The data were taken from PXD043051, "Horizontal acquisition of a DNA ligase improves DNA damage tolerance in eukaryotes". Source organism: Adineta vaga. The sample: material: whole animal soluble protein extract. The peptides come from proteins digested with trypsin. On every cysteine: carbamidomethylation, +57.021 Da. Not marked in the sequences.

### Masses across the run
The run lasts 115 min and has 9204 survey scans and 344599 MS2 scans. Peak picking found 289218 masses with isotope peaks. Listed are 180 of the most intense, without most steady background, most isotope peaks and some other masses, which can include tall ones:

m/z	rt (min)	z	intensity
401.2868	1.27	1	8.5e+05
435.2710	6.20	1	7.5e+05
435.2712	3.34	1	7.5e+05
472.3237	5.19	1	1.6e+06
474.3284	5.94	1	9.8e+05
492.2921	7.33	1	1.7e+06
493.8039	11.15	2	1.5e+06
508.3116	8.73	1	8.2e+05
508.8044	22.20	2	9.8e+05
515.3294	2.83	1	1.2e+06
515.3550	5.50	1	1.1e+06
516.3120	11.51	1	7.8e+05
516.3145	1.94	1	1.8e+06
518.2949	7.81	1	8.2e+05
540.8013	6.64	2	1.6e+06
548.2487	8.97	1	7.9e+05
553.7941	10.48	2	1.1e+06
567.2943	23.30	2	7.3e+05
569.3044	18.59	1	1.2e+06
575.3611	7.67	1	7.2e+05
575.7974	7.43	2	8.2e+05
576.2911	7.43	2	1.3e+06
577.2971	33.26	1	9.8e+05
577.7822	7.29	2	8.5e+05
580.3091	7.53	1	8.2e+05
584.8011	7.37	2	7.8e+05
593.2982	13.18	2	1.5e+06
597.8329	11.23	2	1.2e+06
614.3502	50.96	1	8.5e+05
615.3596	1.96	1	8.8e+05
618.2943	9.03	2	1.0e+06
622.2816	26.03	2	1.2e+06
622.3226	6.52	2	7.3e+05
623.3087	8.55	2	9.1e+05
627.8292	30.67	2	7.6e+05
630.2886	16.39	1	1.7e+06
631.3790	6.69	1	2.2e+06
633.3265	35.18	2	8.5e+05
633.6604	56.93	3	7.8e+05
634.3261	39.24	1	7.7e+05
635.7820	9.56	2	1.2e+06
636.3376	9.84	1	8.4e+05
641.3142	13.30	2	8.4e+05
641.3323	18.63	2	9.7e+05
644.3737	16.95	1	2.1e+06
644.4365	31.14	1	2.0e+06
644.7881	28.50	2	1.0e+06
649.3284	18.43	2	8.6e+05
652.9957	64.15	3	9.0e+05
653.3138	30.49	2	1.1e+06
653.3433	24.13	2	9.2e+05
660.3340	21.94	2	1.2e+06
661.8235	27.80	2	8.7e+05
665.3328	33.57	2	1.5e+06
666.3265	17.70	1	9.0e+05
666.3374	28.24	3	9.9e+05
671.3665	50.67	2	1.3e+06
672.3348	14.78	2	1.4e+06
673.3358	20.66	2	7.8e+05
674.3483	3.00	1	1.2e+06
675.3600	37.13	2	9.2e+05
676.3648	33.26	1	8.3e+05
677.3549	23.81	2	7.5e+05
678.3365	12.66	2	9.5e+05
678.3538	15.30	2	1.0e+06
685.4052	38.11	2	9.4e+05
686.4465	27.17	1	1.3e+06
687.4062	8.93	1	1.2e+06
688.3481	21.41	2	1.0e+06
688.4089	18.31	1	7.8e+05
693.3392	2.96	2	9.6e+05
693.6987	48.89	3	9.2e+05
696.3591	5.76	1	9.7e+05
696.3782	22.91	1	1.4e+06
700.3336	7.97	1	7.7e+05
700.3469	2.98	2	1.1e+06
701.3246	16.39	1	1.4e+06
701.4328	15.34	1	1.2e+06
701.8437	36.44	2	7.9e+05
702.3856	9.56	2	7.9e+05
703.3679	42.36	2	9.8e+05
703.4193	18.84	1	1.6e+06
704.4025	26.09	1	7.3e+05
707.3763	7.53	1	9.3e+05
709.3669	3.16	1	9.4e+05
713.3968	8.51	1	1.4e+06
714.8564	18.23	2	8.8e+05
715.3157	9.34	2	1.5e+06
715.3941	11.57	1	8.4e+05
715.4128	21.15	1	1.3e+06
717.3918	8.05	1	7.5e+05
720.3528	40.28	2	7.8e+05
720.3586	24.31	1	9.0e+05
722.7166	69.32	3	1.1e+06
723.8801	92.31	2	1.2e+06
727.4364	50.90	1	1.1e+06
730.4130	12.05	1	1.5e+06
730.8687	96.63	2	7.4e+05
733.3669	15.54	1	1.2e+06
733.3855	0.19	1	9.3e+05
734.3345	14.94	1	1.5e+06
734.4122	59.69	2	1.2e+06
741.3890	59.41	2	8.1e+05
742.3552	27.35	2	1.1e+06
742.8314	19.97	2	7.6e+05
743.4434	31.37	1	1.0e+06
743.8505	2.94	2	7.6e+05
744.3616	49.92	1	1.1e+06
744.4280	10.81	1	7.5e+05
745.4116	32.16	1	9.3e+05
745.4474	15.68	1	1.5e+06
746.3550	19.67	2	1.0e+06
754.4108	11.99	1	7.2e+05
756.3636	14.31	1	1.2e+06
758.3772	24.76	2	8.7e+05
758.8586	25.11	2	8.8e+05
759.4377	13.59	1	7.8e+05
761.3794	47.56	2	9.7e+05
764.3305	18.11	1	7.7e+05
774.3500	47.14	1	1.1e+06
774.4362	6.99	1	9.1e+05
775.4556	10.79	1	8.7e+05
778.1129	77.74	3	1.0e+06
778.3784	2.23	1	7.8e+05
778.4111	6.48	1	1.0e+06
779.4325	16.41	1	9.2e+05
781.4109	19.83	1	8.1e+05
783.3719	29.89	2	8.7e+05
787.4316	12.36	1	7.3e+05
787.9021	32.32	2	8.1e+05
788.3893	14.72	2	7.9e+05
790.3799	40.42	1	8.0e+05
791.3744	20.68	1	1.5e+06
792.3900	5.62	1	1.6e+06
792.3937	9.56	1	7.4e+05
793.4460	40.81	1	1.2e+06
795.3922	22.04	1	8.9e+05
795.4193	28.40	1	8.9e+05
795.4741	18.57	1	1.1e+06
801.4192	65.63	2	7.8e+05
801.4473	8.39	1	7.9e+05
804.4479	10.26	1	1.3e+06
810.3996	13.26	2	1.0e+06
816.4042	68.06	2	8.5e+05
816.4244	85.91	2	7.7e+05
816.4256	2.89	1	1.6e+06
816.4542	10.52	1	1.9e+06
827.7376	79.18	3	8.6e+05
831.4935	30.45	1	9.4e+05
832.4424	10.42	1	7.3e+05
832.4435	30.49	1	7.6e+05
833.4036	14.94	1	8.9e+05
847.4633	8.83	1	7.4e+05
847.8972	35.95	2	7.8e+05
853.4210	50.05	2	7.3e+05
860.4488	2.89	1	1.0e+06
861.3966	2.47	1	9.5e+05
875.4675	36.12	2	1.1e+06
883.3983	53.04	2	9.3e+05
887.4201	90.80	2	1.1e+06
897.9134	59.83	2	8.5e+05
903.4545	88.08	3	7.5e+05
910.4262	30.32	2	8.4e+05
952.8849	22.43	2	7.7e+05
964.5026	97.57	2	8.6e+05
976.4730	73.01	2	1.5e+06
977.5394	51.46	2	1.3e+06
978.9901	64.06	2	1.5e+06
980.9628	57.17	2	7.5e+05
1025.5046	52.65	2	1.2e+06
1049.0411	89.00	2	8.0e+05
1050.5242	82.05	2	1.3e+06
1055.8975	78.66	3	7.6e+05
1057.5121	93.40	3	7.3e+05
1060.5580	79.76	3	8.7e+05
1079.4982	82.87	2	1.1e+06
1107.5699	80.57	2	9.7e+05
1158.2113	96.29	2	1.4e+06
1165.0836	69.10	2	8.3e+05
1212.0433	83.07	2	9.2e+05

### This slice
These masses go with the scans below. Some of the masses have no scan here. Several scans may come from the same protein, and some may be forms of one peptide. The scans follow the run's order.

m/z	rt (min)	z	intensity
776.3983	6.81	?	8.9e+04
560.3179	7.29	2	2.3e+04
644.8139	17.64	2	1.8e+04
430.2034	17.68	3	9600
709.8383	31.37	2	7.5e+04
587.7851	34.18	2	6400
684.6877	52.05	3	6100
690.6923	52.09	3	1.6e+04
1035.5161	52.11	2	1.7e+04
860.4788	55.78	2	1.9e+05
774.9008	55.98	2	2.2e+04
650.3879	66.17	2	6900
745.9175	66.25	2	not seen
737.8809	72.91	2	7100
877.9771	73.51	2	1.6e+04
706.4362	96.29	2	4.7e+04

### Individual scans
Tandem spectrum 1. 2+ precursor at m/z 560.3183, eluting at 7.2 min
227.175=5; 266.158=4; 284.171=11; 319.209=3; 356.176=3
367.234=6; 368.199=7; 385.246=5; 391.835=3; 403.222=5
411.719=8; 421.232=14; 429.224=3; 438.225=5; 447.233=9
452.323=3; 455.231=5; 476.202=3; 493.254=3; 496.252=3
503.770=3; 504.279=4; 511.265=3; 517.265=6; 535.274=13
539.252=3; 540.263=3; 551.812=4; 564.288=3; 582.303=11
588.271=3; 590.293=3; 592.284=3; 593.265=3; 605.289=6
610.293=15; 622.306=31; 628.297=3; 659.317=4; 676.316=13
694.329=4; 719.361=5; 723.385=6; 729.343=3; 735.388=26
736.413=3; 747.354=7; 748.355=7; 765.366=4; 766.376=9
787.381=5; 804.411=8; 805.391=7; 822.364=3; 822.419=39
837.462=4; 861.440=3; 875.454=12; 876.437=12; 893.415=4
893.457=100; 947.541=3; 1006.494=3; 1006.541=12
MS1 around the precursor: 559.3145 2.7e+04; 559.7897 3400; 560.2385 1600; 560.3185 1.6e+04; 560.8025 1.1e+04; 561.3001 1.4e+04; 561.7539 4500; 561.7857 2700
Top candidate: LLASLSNHHK (very strong, 99%)
Identified fragments: {"b2": 227.175, "y2": 284.171, "b4-H2O": 367.234, "y6(2+)": 368.199, "b4": 385.246, "y3-H2O": 403.222, "y7(2+)": 411.719, "y3": 421.232, "y8-H2O(2+)": 438.225, "y8(2+)": 447.233, "internal SNHH": 476.202, "y9(2+)": 503.770, "y4-H2O": 517.265, "y4": 535.274, "y5": 622.306, "y6": 735.388, "y7-H2O": 804.411, "y7-NH3": 805.391, "y7": 822.419, "y8-H2O": 875.454, "y8-NH3": 876.437, "y8": 893.457, "y9": 1006.541}

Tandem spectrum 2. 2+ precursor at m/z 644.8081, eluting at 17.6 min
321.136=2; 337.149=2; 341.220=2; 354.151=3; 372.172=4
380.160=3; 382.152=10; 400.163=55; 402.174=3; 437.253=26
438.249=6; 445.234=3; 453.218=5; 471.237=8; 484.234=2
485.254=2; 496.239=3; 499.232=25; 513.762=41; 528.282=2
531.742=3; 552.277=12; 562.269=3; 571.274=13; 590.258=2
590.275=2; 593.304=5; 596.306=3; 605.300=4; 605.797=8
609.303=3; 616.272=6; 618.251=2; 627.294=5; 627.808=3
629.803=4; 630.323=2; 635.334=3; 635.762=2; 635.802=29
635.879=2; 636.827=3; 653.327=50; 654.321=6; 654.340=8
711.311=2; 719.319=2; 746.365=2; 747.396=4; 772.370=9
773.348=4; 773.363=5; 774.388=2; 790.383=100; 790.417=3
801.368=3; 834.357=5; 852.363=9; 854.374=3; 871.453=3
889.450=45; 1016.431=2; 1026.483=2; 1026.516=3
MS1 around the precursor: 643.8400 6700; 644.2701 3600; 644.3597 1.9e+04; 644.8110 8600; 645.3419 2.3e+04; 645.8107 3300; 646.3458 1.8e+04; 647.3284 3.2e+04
Top candidate: FDHVHTDYVR (very strong, 99%)
Identified fragments: {"a3": 372.172, "b3-H2O": 382.152, "b3": 400.163, "y3": 437.253, "y7(2+)": 445.234, "a4": 471.237, "b4": 499.232, "y8(2+)": 513.762, "y4": 552.277, "y9-H2O(2+)": 562.269, "y9(2+)": 571.274, "precursor-H2O(2+)": 635.802, "y5": 653.327, "b6-H2O": 719.319, "y6-H2O": 772.370, "y6-NH3": 773.363, "y6": 790.383, "b7-H2O": 834.357, "b7": 852.363, "y7-H2O": 871.453, "y7": 889.450, "y8": 1026.516}

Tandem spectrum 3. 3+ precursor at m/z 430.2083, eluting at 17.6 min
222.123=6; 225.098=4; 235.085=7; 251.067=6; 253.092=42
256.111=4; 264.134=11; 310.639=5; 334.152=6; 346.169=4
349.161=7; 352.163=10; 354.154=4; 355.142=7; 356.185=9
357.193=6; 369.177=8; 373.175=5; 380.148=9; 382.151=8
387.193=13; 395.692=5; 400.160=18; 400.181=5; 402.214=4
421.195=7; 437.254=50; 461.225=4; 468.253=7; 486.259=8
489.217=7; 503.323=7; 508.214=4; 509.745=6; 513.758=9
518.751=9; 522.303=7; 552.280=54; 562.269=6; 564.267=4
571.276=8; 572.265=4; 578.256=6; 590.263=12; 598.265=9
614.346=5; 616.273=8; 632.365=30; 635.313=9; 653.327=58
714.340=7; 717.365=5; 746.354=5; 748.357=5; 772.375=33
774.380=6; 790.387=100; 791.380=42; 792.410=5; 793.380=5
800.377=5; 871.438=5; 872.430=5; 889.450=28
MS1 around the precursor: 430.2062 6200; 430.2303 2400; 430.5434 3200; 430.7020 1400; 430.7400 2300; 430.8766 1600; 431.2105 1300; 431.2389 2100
Same neutral mass as scan 2, at another charge and at about the same time. Shared peaks include scan 2's b3, y3, y4, y5, y6, y7, y8(2+) and y9(2+).
Top candidate: FDHVHTDYVR (very strong, 99%)
Identified fragments: {"internal DH-CO": 225.098, "internal DH": 253.092, "internal DHV": 352.163, "b6(2+)": 369.177, "internal TDY": 380.148, "b3-H2O": 382.151, "y6(2+)": 395.692, "b3": 400.160, "y3": 437.254, "b8(2+)": 508.214, "y8(2+)": 513.758, "y4": 552.280, "y9-H2O(2+)": 562.269, "y9(2+)": 571.276, "y5-H2O": 635.313, "y5": 653.327, "y6-H2O": 772.375, "y6": 790.387, "y7-H2O": 871.438, "y7-NH3": 872.430, "y7": 889.450}

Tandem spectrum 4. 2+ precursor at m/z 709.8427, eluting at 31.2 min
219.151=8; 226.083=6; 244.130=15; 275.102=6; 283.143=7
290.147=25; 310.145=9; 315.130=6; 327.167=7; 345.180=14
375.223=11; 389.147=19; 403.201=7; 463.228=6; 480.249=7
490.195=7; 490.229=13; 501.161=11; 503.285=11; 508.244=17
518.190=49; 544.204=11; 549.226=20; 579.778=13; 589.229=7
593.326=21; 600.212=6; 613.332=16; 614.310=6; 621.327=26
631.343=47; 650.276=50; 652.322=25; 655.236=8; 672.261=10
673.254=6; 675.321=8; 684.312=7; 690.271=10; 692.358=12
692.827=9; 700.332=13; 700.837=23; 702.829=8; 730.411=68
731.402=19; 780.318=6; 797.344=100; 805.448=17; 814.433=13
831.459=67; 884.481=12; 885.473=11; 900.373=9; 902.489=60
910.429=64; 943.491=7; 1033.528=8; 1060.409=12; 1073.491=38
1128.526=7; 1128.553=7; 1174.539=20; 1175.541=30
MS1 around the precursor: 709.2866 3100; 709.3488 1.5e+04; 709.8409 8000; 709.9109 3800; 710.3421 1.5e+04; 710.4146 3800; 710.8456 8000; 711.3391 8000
Top candidate: DKTYIFTGSDDR with an M+1 precursor (strong, 90%)
Identified fragments: {"b2": 244.130, "y2": 290.147, "b3-H2O": 327.167, "b3": 345.180, "a4": 480.249, "b4-H2O": 490.229, "b4": 508.244, "y5": 549.226, "b5": 621.327, "y6": 650.276, "precursor-H2O(2+)": 700.332, "precursor-H2O(2+)+i": 700.837, "y7-NH3": 780.318, "y7": 797.344, "y8": 910.429, "y9": 1073.491, "b10": 1128.526, "y10": 1174.539, "y10+i": 1175.541}

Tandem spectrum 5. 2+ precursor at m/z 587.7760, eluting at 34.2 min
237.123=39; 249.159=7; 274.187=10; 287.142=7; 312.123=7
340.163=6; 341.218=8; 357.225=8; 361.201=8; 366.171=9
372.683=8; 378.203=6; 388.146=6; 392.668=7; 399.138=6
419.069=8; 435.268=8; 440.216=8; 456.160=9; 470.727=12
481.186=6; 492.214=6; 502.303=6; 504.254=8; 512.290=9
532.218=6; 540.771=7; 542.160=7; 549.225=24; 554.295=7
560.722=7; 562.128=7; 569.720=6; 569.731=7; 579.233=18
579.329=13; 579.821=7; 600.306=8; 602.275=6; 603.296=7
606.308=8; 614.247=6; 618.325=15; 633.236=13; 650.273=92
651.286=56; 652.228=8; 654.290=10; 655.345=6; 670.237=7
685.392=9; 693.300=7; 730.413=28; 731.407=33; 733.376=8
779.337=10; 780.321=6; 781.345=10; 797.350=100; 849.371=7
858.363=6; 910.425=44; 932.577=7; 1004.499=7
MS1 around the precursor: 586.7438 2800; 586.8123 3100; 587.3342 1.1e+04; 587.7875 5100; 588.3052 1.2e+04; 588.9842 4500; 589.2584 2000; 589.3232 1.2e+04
Top candidate: TYIFTGSDDR (strong, 95%)
Identified fragments: {"a2": 237.123, "b3": 378.203, "y3-NH3": 388.146, "y5": 549.225, "y6": 650.273, "y7-H2O": 779.337, "y7-NH3": 780.321, "y7": 797.350, "y8": 910.425}

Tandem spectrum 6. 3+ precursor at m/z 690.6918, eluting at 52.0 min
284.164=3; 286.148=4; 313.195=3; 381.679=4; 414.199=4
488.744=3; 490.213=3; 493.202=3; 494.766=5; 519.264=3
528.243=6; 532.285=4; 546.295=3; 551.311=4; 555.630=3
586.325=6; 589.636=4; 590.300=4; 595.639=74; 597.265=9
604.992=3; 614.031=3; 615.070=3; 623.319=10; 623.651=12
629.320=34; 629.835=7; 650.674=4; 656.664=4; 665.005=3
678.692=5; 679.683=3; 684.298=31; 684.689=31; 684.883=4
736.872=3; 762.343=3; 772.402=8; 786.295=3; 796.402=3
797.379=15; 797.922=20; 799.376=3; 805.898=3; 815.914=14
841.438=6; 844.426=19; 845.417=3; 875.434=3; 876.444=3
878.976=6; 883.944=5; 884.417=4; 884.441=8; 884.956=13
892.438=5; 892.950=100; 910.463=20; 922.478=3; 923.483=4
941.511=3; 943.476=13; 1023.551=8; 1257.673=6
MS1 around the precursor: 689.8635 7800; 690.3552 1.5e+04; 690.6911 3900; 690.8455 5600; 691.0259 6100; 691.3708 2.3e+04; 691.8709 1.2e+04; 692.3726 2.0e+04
Top candidate: ALTPGSATNPHLLLSGSYDR (very strong, 99%)
Identified fragments: {"internal PGSAT": 414.199, "internal PGSATN": 528.243, "y17(3+)": 595.639, "y5": 597.265, "y18(3+)": 629.320, "y6": 684.298, "precursor-H2O(3+)": 684.689, "b14-H2O(2+)": 684.883, "y13(2+)": 736.872, "y14(2+)": 772.402, "y7": 797.379, "y15(2+)": 815.914, "y16(2+)": 844.426, "y17-H2O(2+)": 883.944, "y17-NH3(2+)": 884.441, "y17(2+)": 892.950, "b10": 910.463, "y18(2+)": 943.476, "y9": 1023.551, "y11": 1257.673}

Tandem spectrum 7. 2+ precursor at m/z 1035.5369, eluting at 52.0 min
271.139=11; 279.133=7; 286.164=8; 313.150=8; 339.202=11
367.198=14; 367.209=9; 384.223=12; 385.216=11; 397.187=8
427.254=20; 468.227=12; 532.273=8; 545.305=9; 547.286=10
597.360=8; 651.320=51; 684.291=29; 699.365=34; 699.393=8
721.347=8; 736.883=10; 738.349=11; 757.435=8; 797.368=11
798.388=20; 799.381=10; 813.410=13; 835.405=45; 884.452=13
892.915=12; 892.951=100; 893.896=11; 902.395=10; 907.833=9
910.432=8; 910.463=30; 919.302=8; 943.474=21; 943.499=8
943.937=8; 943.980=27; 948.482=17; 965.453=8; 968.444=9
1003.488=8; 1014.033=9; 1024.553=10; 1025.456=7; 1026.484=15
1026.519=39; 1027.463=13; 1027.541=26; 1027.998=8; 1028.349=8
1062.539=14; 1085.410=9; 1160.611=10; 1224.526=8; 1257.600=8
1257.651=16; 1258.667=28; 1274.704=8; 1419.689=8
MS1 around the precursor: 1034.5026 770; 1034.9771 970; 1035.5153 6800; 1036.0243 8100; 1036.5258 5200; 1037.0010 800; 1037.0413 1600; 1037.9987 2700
The same neutral mass as scan 6, at another charge and at about the same time. The peaks in common include scan 6's b10, y6, y7, y11, y13(2+), y17(2+) and y18(2+).
Top candidate: ALTPGSATNPHLLLSGSYDR (very strong, 99%)
Identified fragments: {"internal TNP": 313.150, "y6": 684.291, "b8": 699.365, "y13(2+)": 736.883, "y7": 797.368, "b9": 813.410, "y16-H2O(2+)": 835.405, "y17-NH3(2+)": 884.452, "y17(2+)": 892.951, "b10": 910.463, "y18(2+)": 943.474, "y18(2+)+i": 943.980, "b19(2+)": 948.482, "precursor-H2O(2+)": 1026.519, "b12": 1160.611, "y11": 1257.651}

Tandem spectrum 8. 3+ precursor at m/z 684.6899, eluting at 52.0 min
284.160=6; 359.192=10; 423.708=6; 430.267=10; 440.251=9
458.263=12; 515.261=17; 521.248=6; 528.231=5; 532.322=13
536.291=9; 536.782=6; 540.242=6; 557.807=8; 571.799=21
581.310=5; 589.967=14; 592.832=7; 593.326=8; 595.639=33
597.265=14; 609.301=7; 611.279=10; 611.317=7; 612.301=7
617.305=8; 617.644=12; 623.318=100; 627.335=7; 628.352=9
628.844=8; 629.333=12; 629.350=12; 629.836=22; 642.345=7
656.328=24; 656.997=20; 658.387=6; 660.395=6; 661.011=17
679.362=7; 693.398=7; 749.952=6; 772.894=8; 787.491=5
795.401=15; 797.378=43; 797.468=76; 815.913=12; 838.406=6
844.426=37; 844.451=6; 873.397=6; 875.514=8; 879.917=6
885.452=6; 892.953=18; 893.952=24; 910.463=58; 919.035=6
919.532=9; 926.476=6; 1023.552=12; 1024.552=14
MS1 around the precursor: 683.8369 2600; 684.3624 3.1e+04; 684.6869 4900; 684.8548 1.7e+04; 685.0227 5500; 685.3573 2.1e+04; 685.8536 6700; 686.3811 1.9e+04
Top candidate: ALT[Dehydrated]PGSATNPHLLLSGSYDR (weak, 40%); or other (weak, 60%)
Identified fragments: {"b11(2+)": 515.261, "y4": 540.242, "b12(2+)": 571.799, "y17(3+)": 595.639, "y5": 597.265, "y18(3+)": 623.318, "b13(2+)": 628.352, "y11(2+)": 629.333, "y19(3+)": 661.011, "b9": 795.401, "y7": 797.378, "y15(2+)": 815.913, "y16(2+)": 844.426, "y17(2+)": 892.953, "y8": 910.463, "y9": 1023.552, "y9+i": 1024.552}

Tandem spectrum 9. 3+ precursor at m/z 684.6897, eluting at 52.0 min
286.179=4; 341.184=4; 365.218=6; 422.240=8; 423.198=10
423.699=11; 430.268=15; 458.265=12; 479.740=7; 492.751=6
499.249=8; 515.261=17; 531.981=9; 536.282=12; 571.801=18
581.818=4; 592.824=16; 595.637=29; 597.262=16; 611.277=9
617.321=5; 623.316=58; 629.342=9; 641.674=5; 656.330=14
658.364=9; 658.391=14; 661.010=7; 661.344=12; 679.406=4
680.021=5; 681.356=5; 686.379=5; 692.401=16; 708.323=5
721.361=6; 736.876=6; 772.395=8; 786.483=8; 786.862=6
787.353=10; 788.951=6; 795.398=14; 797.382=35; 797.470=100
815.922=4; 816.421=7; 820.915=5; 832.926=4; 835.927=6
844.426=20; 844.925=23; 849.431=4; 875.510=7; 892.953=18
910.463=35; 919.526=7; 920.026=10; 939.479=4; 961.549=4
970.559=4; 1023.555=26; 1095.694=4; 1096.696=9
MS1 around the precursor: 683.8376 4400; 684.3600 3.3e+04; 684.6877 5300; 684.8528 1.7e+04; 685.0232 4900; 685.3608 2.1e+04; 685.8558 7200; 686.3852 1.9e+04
Relative to scan 6, the neutral mass is about 18.01 Da lighter. Shared peaks include that scan's y7, y9, y13(2+), y14(2+), y15(2+), y16(2+), y17(2+) and y17(3+). Moved by the same mass, divided by the ion's charge: scan 6's y18(3+) to 623.316.
Top candidate: ALT[Dehydrated]PGSATNPHLLLSGSYDR (strong, 85%); or other (very weak, 15%)
Identified fragments: {"b4": 365.218, "b5": 422.240, "b11(2+)": 515.261, "b12(2+)": 571.801, "y17(3+)": 595.637, "y5": 597.262, "y18(3+)": 623.316, "y11(2+)": 629.342, "y19(3+)": 661.010, "y19(3+)+i": 661.344, "b8": 681.356, "y13(2+)": 736.876, "y14(2+)": 772.395, "b9": 795.398, "y7": 797.382, "y15(2+)": 815.922, "y15(2+)+i": 816.421, "y16(2+)": 844.426, "y16(2+)+i": 844.925, "y17(2+)": 892.953, "y8": 910.463, "b19(2+)": 939.479, "y9": 1023.555}

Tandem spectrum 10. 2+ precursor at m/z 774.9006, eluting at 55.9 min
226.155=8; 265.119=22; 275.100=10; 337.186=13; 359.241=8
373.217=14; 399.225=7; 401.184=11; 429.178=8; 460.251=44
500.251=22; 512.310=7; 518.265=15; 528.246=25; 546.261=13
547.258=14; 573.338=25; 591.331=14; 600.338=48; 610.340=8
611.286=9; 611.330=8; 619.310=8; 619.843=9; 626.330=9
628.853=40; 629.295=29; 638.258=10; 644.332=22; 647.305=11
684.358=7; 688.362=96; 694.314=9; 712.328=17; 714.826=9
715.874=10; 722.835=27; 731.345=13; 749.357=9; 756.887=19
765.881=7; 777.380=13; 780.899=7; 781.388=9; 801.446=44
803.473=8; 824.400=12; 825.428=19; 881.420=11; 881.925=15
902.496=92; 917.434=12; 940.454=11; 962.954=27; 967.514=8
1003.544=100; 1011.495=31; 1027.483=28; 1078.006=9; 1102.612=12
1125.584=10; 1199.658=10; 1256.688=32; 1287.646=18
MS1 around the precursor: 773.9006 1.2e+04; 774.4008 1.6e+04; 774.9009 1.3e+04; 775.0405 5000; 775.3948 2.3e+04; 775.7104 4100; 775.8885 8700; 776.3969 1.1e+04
Top candidate: EYGPVTTIDISPTR (very strong, 99%)
Identified fragments: {"a2": 265.119, "b2-H2O": 275.100, "y3": 373.217, "internal PVTT": 399.225, "b4-H2O": 429.178, "y4": 460.251, "internal PVTTI": 512.310, "a5": 518.265, "b5-H2O": 528.246, "b5": 546.261, "y5": 573.338, "y11-H2O(2+)": 591.331, "y11(2+)": 600.338, "a6": 619.310, "y12-H2O(2+)": 619.843, "y12(2+)": 628.853, "b6-H2O": 629.295, "b6": 647.305, "y6": 688.362, "y7": 801.446, "y8": 902.496, "y9": 1003.544, "y10": 1102.612, "y11": 1199.658, "y12": 1256.688}

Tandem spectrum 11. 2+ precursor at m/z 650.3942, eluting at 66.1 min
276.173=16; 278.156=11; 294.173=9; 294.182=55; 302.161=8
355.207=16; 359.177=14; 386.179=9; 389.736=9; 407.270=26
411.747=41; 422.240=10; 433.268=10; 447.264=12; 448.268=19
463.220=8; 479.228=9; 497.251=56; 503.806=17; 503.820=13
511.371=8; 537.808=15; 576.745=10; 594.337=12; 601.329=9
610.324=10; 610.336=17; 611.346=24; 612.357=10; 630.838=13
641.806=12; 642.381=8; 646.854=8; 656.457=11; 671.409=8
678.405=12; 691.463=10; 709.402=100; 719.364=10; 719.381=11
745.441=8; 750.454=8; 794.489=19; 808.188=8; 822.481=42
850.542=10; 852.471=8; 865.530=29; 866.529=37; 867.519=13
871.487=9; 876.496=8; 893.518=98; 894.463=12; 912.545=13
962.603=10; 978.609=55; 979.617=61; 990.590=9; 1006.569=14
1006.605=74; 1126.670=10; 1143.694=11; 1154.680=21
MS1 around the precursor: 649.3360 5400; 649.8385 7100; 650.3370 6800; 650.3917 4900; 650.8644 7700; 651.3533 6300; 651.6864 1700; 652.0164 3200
Top candidate: RQPDIVLALFK (very strong, 99%)
Identified fragments: {"y2-H2O": 276.173, "y2": 294.182, "b6(2+)": 355.207, "y3": 407.270, "b7(2+)": 411.747, "b8(2+)": 447.264, "b4-H2O": 479.228, "b4": 497.251, "b9(2+)": 503.806, "b5": 610.336, "b6": 709.402, "a7": 794.489, "b7": 822.481, "a8": 865.530, "b8-NH3": 876.496, "b8": 893.518, "a9": 978.609, "a9+i": 979.617, "b9": 1006.605, "y10-NH3": 1126.670, "y10": 1143.694}

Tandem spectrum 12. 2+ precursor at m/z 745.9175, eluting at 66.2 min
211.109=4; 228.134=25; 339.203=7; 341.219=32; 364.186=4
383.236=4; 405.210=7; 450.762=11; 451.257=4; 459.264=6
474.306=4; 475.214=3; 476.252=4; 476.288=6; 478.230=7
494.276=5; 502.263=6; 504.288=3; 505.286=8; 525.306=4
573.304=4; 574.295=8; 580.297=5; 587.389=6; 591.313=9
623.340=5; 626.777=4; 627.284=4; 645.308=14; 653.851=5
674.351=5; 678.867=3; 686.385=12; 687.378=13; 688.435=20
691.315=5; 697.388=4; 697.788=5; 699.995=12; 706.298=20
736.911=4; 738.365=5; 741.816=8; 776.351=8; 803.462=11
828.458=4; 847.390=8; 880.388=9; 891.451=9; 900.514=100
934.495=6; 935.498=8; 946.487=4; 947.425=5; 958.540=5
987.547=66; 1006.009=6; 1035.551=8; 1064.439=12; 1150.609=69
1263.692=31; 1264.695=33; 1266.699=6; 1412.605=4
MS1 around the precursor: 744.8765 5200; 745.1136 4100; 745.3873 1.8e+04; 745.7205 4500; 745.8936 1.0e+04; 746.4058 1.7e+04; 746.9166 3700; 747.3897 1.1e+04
Top candidate: VQIYSPDTLSLVR (very strong, 99%)
Identified fragments: {"b2-NH3": 211.109, "b2": 228.134, "b3": 341.219, "internal IYS": 364.186, "internal QIY": 405.210, "y8(2+)": 450.762, "y4": 474.306, "a4": 476.288, "y9(2+)": 494.276, "b4": 504.288, "b5-H2O": 573.304, "y5": 587.389, "b5": 591.313, "y11-H2O(2+)": 623.340, "y12-H2O(2+)": 687.378, "y6": 688.435, "precursor-H2O(2+)": 736.911, "y7": 803.462, "y8": 900.514, "y9": 987.547, "y10": 1150.609, "y11": 1263.692, "y11+i": 1264.695}

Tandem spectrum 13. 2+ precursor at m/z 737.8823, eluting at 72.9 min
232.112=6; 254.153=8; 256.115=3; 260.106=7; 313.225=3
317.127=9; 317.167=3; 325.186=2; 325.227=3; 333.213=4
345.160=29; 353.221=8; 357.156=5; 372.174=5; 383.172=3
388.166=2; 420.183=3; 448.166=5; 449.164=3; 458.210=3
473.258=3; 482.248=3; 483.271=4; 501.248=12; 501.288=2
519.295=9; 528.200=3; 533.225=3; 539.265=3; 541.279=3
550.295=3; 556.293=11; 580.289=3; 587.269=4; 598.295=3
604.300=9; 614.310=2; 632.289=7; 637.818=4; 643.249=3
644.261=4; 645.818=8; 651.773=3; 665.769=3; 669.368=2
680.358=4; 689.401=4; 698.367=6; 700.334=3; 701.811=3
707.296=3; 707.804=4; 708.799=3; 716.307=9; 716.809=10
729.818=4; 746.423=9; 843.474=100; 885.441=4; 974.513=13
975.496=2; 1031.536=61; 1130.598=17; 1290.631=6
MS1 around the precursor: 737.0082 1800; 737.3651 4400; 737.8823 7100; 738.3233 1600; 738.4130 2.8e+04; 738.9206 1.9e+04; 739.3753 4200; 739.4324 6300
Top candidate: ALCVGMPGGLWSVK (very strong, 99%)
Identified fragments: {"internal CV-CO": 232.112, "internal CV": 260.106, "internal CVG": 317.127, "a3": 317.167, "internal PGGL": 325.186, "y3": 333.213, "b3": 345.160, "internal CVGM": 448.166, "a5": 473.258, "b5": 501.248, "y4-H2O": 501.288, "y4": 519.295, "internal PGGLWS": 598.295, "b6": 632.289, "y12(2+)": 645.818, "y6": 689.401, "y7": 746.423, "y8": 843.474, "y9": 974.513, "y10": 1031.536, "y11": 1130.598, "y12": 1290.631}

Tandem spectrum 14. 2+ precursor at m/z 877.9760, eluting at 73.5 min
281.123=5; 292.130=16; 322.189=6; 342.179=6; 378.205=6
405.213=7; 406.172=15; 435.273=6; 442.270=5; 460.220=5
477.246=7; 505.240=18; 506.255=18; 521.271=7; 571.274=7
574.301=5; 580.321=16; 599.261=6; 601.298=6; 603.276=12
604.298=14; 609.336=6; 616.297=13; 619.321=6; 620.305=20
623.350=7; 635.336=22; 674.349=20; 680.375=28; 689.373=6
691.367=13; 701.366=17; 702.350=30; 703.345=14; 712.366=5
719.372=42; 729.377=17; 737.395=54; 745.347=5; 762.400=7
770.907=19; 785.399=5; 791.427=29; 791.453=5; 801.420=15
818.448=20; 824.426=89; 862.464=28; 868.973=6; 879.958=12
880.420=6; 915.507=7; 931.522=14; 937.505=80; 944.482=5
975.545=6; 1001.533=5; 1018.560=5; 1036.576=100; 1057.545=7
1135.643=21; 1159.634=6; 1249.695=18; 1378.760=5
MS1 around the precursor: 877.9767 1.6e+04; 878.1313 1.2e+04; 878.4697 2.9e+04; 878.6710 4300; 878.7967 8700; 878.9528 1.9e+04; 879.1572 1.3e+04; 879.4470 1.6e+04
Top candidate: unknown

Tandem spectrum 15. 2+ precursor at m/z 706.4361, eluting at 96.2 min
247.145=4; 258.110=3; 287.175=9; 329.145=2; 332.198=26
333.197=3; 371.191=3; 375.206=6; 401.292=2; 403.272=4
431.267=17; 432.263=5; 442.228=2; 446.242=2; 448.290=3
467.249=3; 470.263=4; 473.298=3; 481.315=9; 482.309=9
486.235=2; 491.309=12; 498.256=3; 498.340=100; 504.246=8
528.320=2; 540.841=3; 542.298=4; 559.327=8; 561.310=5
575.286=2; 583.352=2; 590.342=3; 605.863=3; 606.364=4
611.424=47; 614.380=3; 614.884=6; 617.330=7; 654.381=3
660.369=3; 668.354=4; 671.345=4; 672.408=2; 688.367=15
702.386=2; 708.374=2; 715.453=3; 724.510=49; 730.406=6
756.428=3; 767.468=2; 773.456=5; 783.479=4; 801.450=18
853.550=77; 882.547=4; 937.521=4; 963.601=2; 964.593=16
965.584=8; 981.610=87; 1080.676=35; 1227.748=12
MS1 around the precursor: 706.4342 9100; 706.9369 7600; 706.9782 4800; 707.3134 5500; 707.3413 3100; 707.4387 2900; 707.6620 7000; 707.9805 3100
Top candidate: VLFAQELLPLLR (very strong, 99%)
Identified fragments: {"internal QE": 258.110, "internal AQE": 329.145, "internal LFA": 332.198, "internal QEL": 371.191, "y3": 401.292, "a4": 403.272, "b4": 431.267, "internal AQEL": 442.228, "y4-NH3": 481.315, "y8-H2O(2+)": 482.309, "y8(2+)": 491.309, "y4": 498.340, "b5-NH3": 542.298, "b5": 559.327, "y5": 611.424, "a6": 660.369, "b6-NH3": 671.345, "b6": 688.367, "y6": 724.510, "a7": 773.456, "b7": 801.450, "y7": 853.550, "y8-H2O": 963.601, "y8-NH3": 964.593, "y8": 981.610}

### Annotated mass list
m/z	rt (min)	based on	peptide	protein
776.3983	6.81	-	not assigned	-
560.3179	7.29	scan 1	LLASLSNHHK	U3 small nucleolar RNA-associated protein 15 homolog (A0A818K1T0)
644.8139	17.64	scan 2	FDHVHTDYVR	U3 small nucleolar RNA-associated protein 15 homolog (A0A818K1T0)
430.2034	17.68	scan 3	FDHVHTDYVR	U3 small nucleolar RNA-associated protein 15 homolog (A0A818K1T0)
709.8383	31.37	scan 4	DKTYIFTGSDDR with an M+1 precursor	U3 small nucleolar RNA-associated protein 15 homolog (A0A818K1T0)
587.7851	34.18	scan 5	TYIFTGSDDR	U3 small nucleolar RNA-associated protein 15 homolog (A0A818K1T0)
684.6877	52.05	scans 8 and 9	ALT[Dehydrated]PGSATNPHLLLSGSYDR	U3 small nucleolar RNA-associated protein 15 homolog (A0A818K1T0)
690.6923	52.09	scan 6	ALTPGSATNPHLLLSGSYDR	U3 small nucleolar RNA-associated protein 15 homolog (A0A818K1T0)
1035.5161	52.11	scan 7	ALTPGSATNPHLLLSGSYDR	U3 small nucleolar RNA-associated protein 15 homolog (A0A818K1T0)
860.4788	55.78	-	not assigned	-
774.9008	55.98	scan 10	EYGPVTTIDISPTR	U3 small nucleolar RNA-associated protein 15 homolog (A0A818K1T0)
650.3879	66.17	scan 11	RQPDIVLALFK	U3 small nucleolar RNA-associated protein 15 homolog (A0A818K1T0)
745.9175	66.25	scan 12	VQIYSPDTLSLVR	U3 small nucleolar RNA-associated protein 15 homolog (A0A818K1T0)
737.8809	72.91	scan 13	ALCVGMPGGLWSVK	U3 small nucleolar RNA-associated protein 15 homolog (A0A818K1T0)
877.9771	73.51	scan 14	not assigned	-
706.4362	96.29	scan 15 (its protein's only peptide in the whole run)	VLFAQELLPLLR	Uncharacterized protein (A0A815HPN3) (rests on one peptide)

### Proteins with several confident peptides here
- Scans 1, 2, 3, 4, 5, 6, 7, 9, 10, 11, 12 and 13: 9 peptides of U3 small nucleolar RNA-associated protein 15 homolog (OXD698_LOCUS3826, A0A818K1T0, Adineta steineri). These scans cover residues 39-52, 64-76, 136-147, 163-192, 248-257, 312-325 and 444-454 of its 581 residues. Scan 8 may belong here too.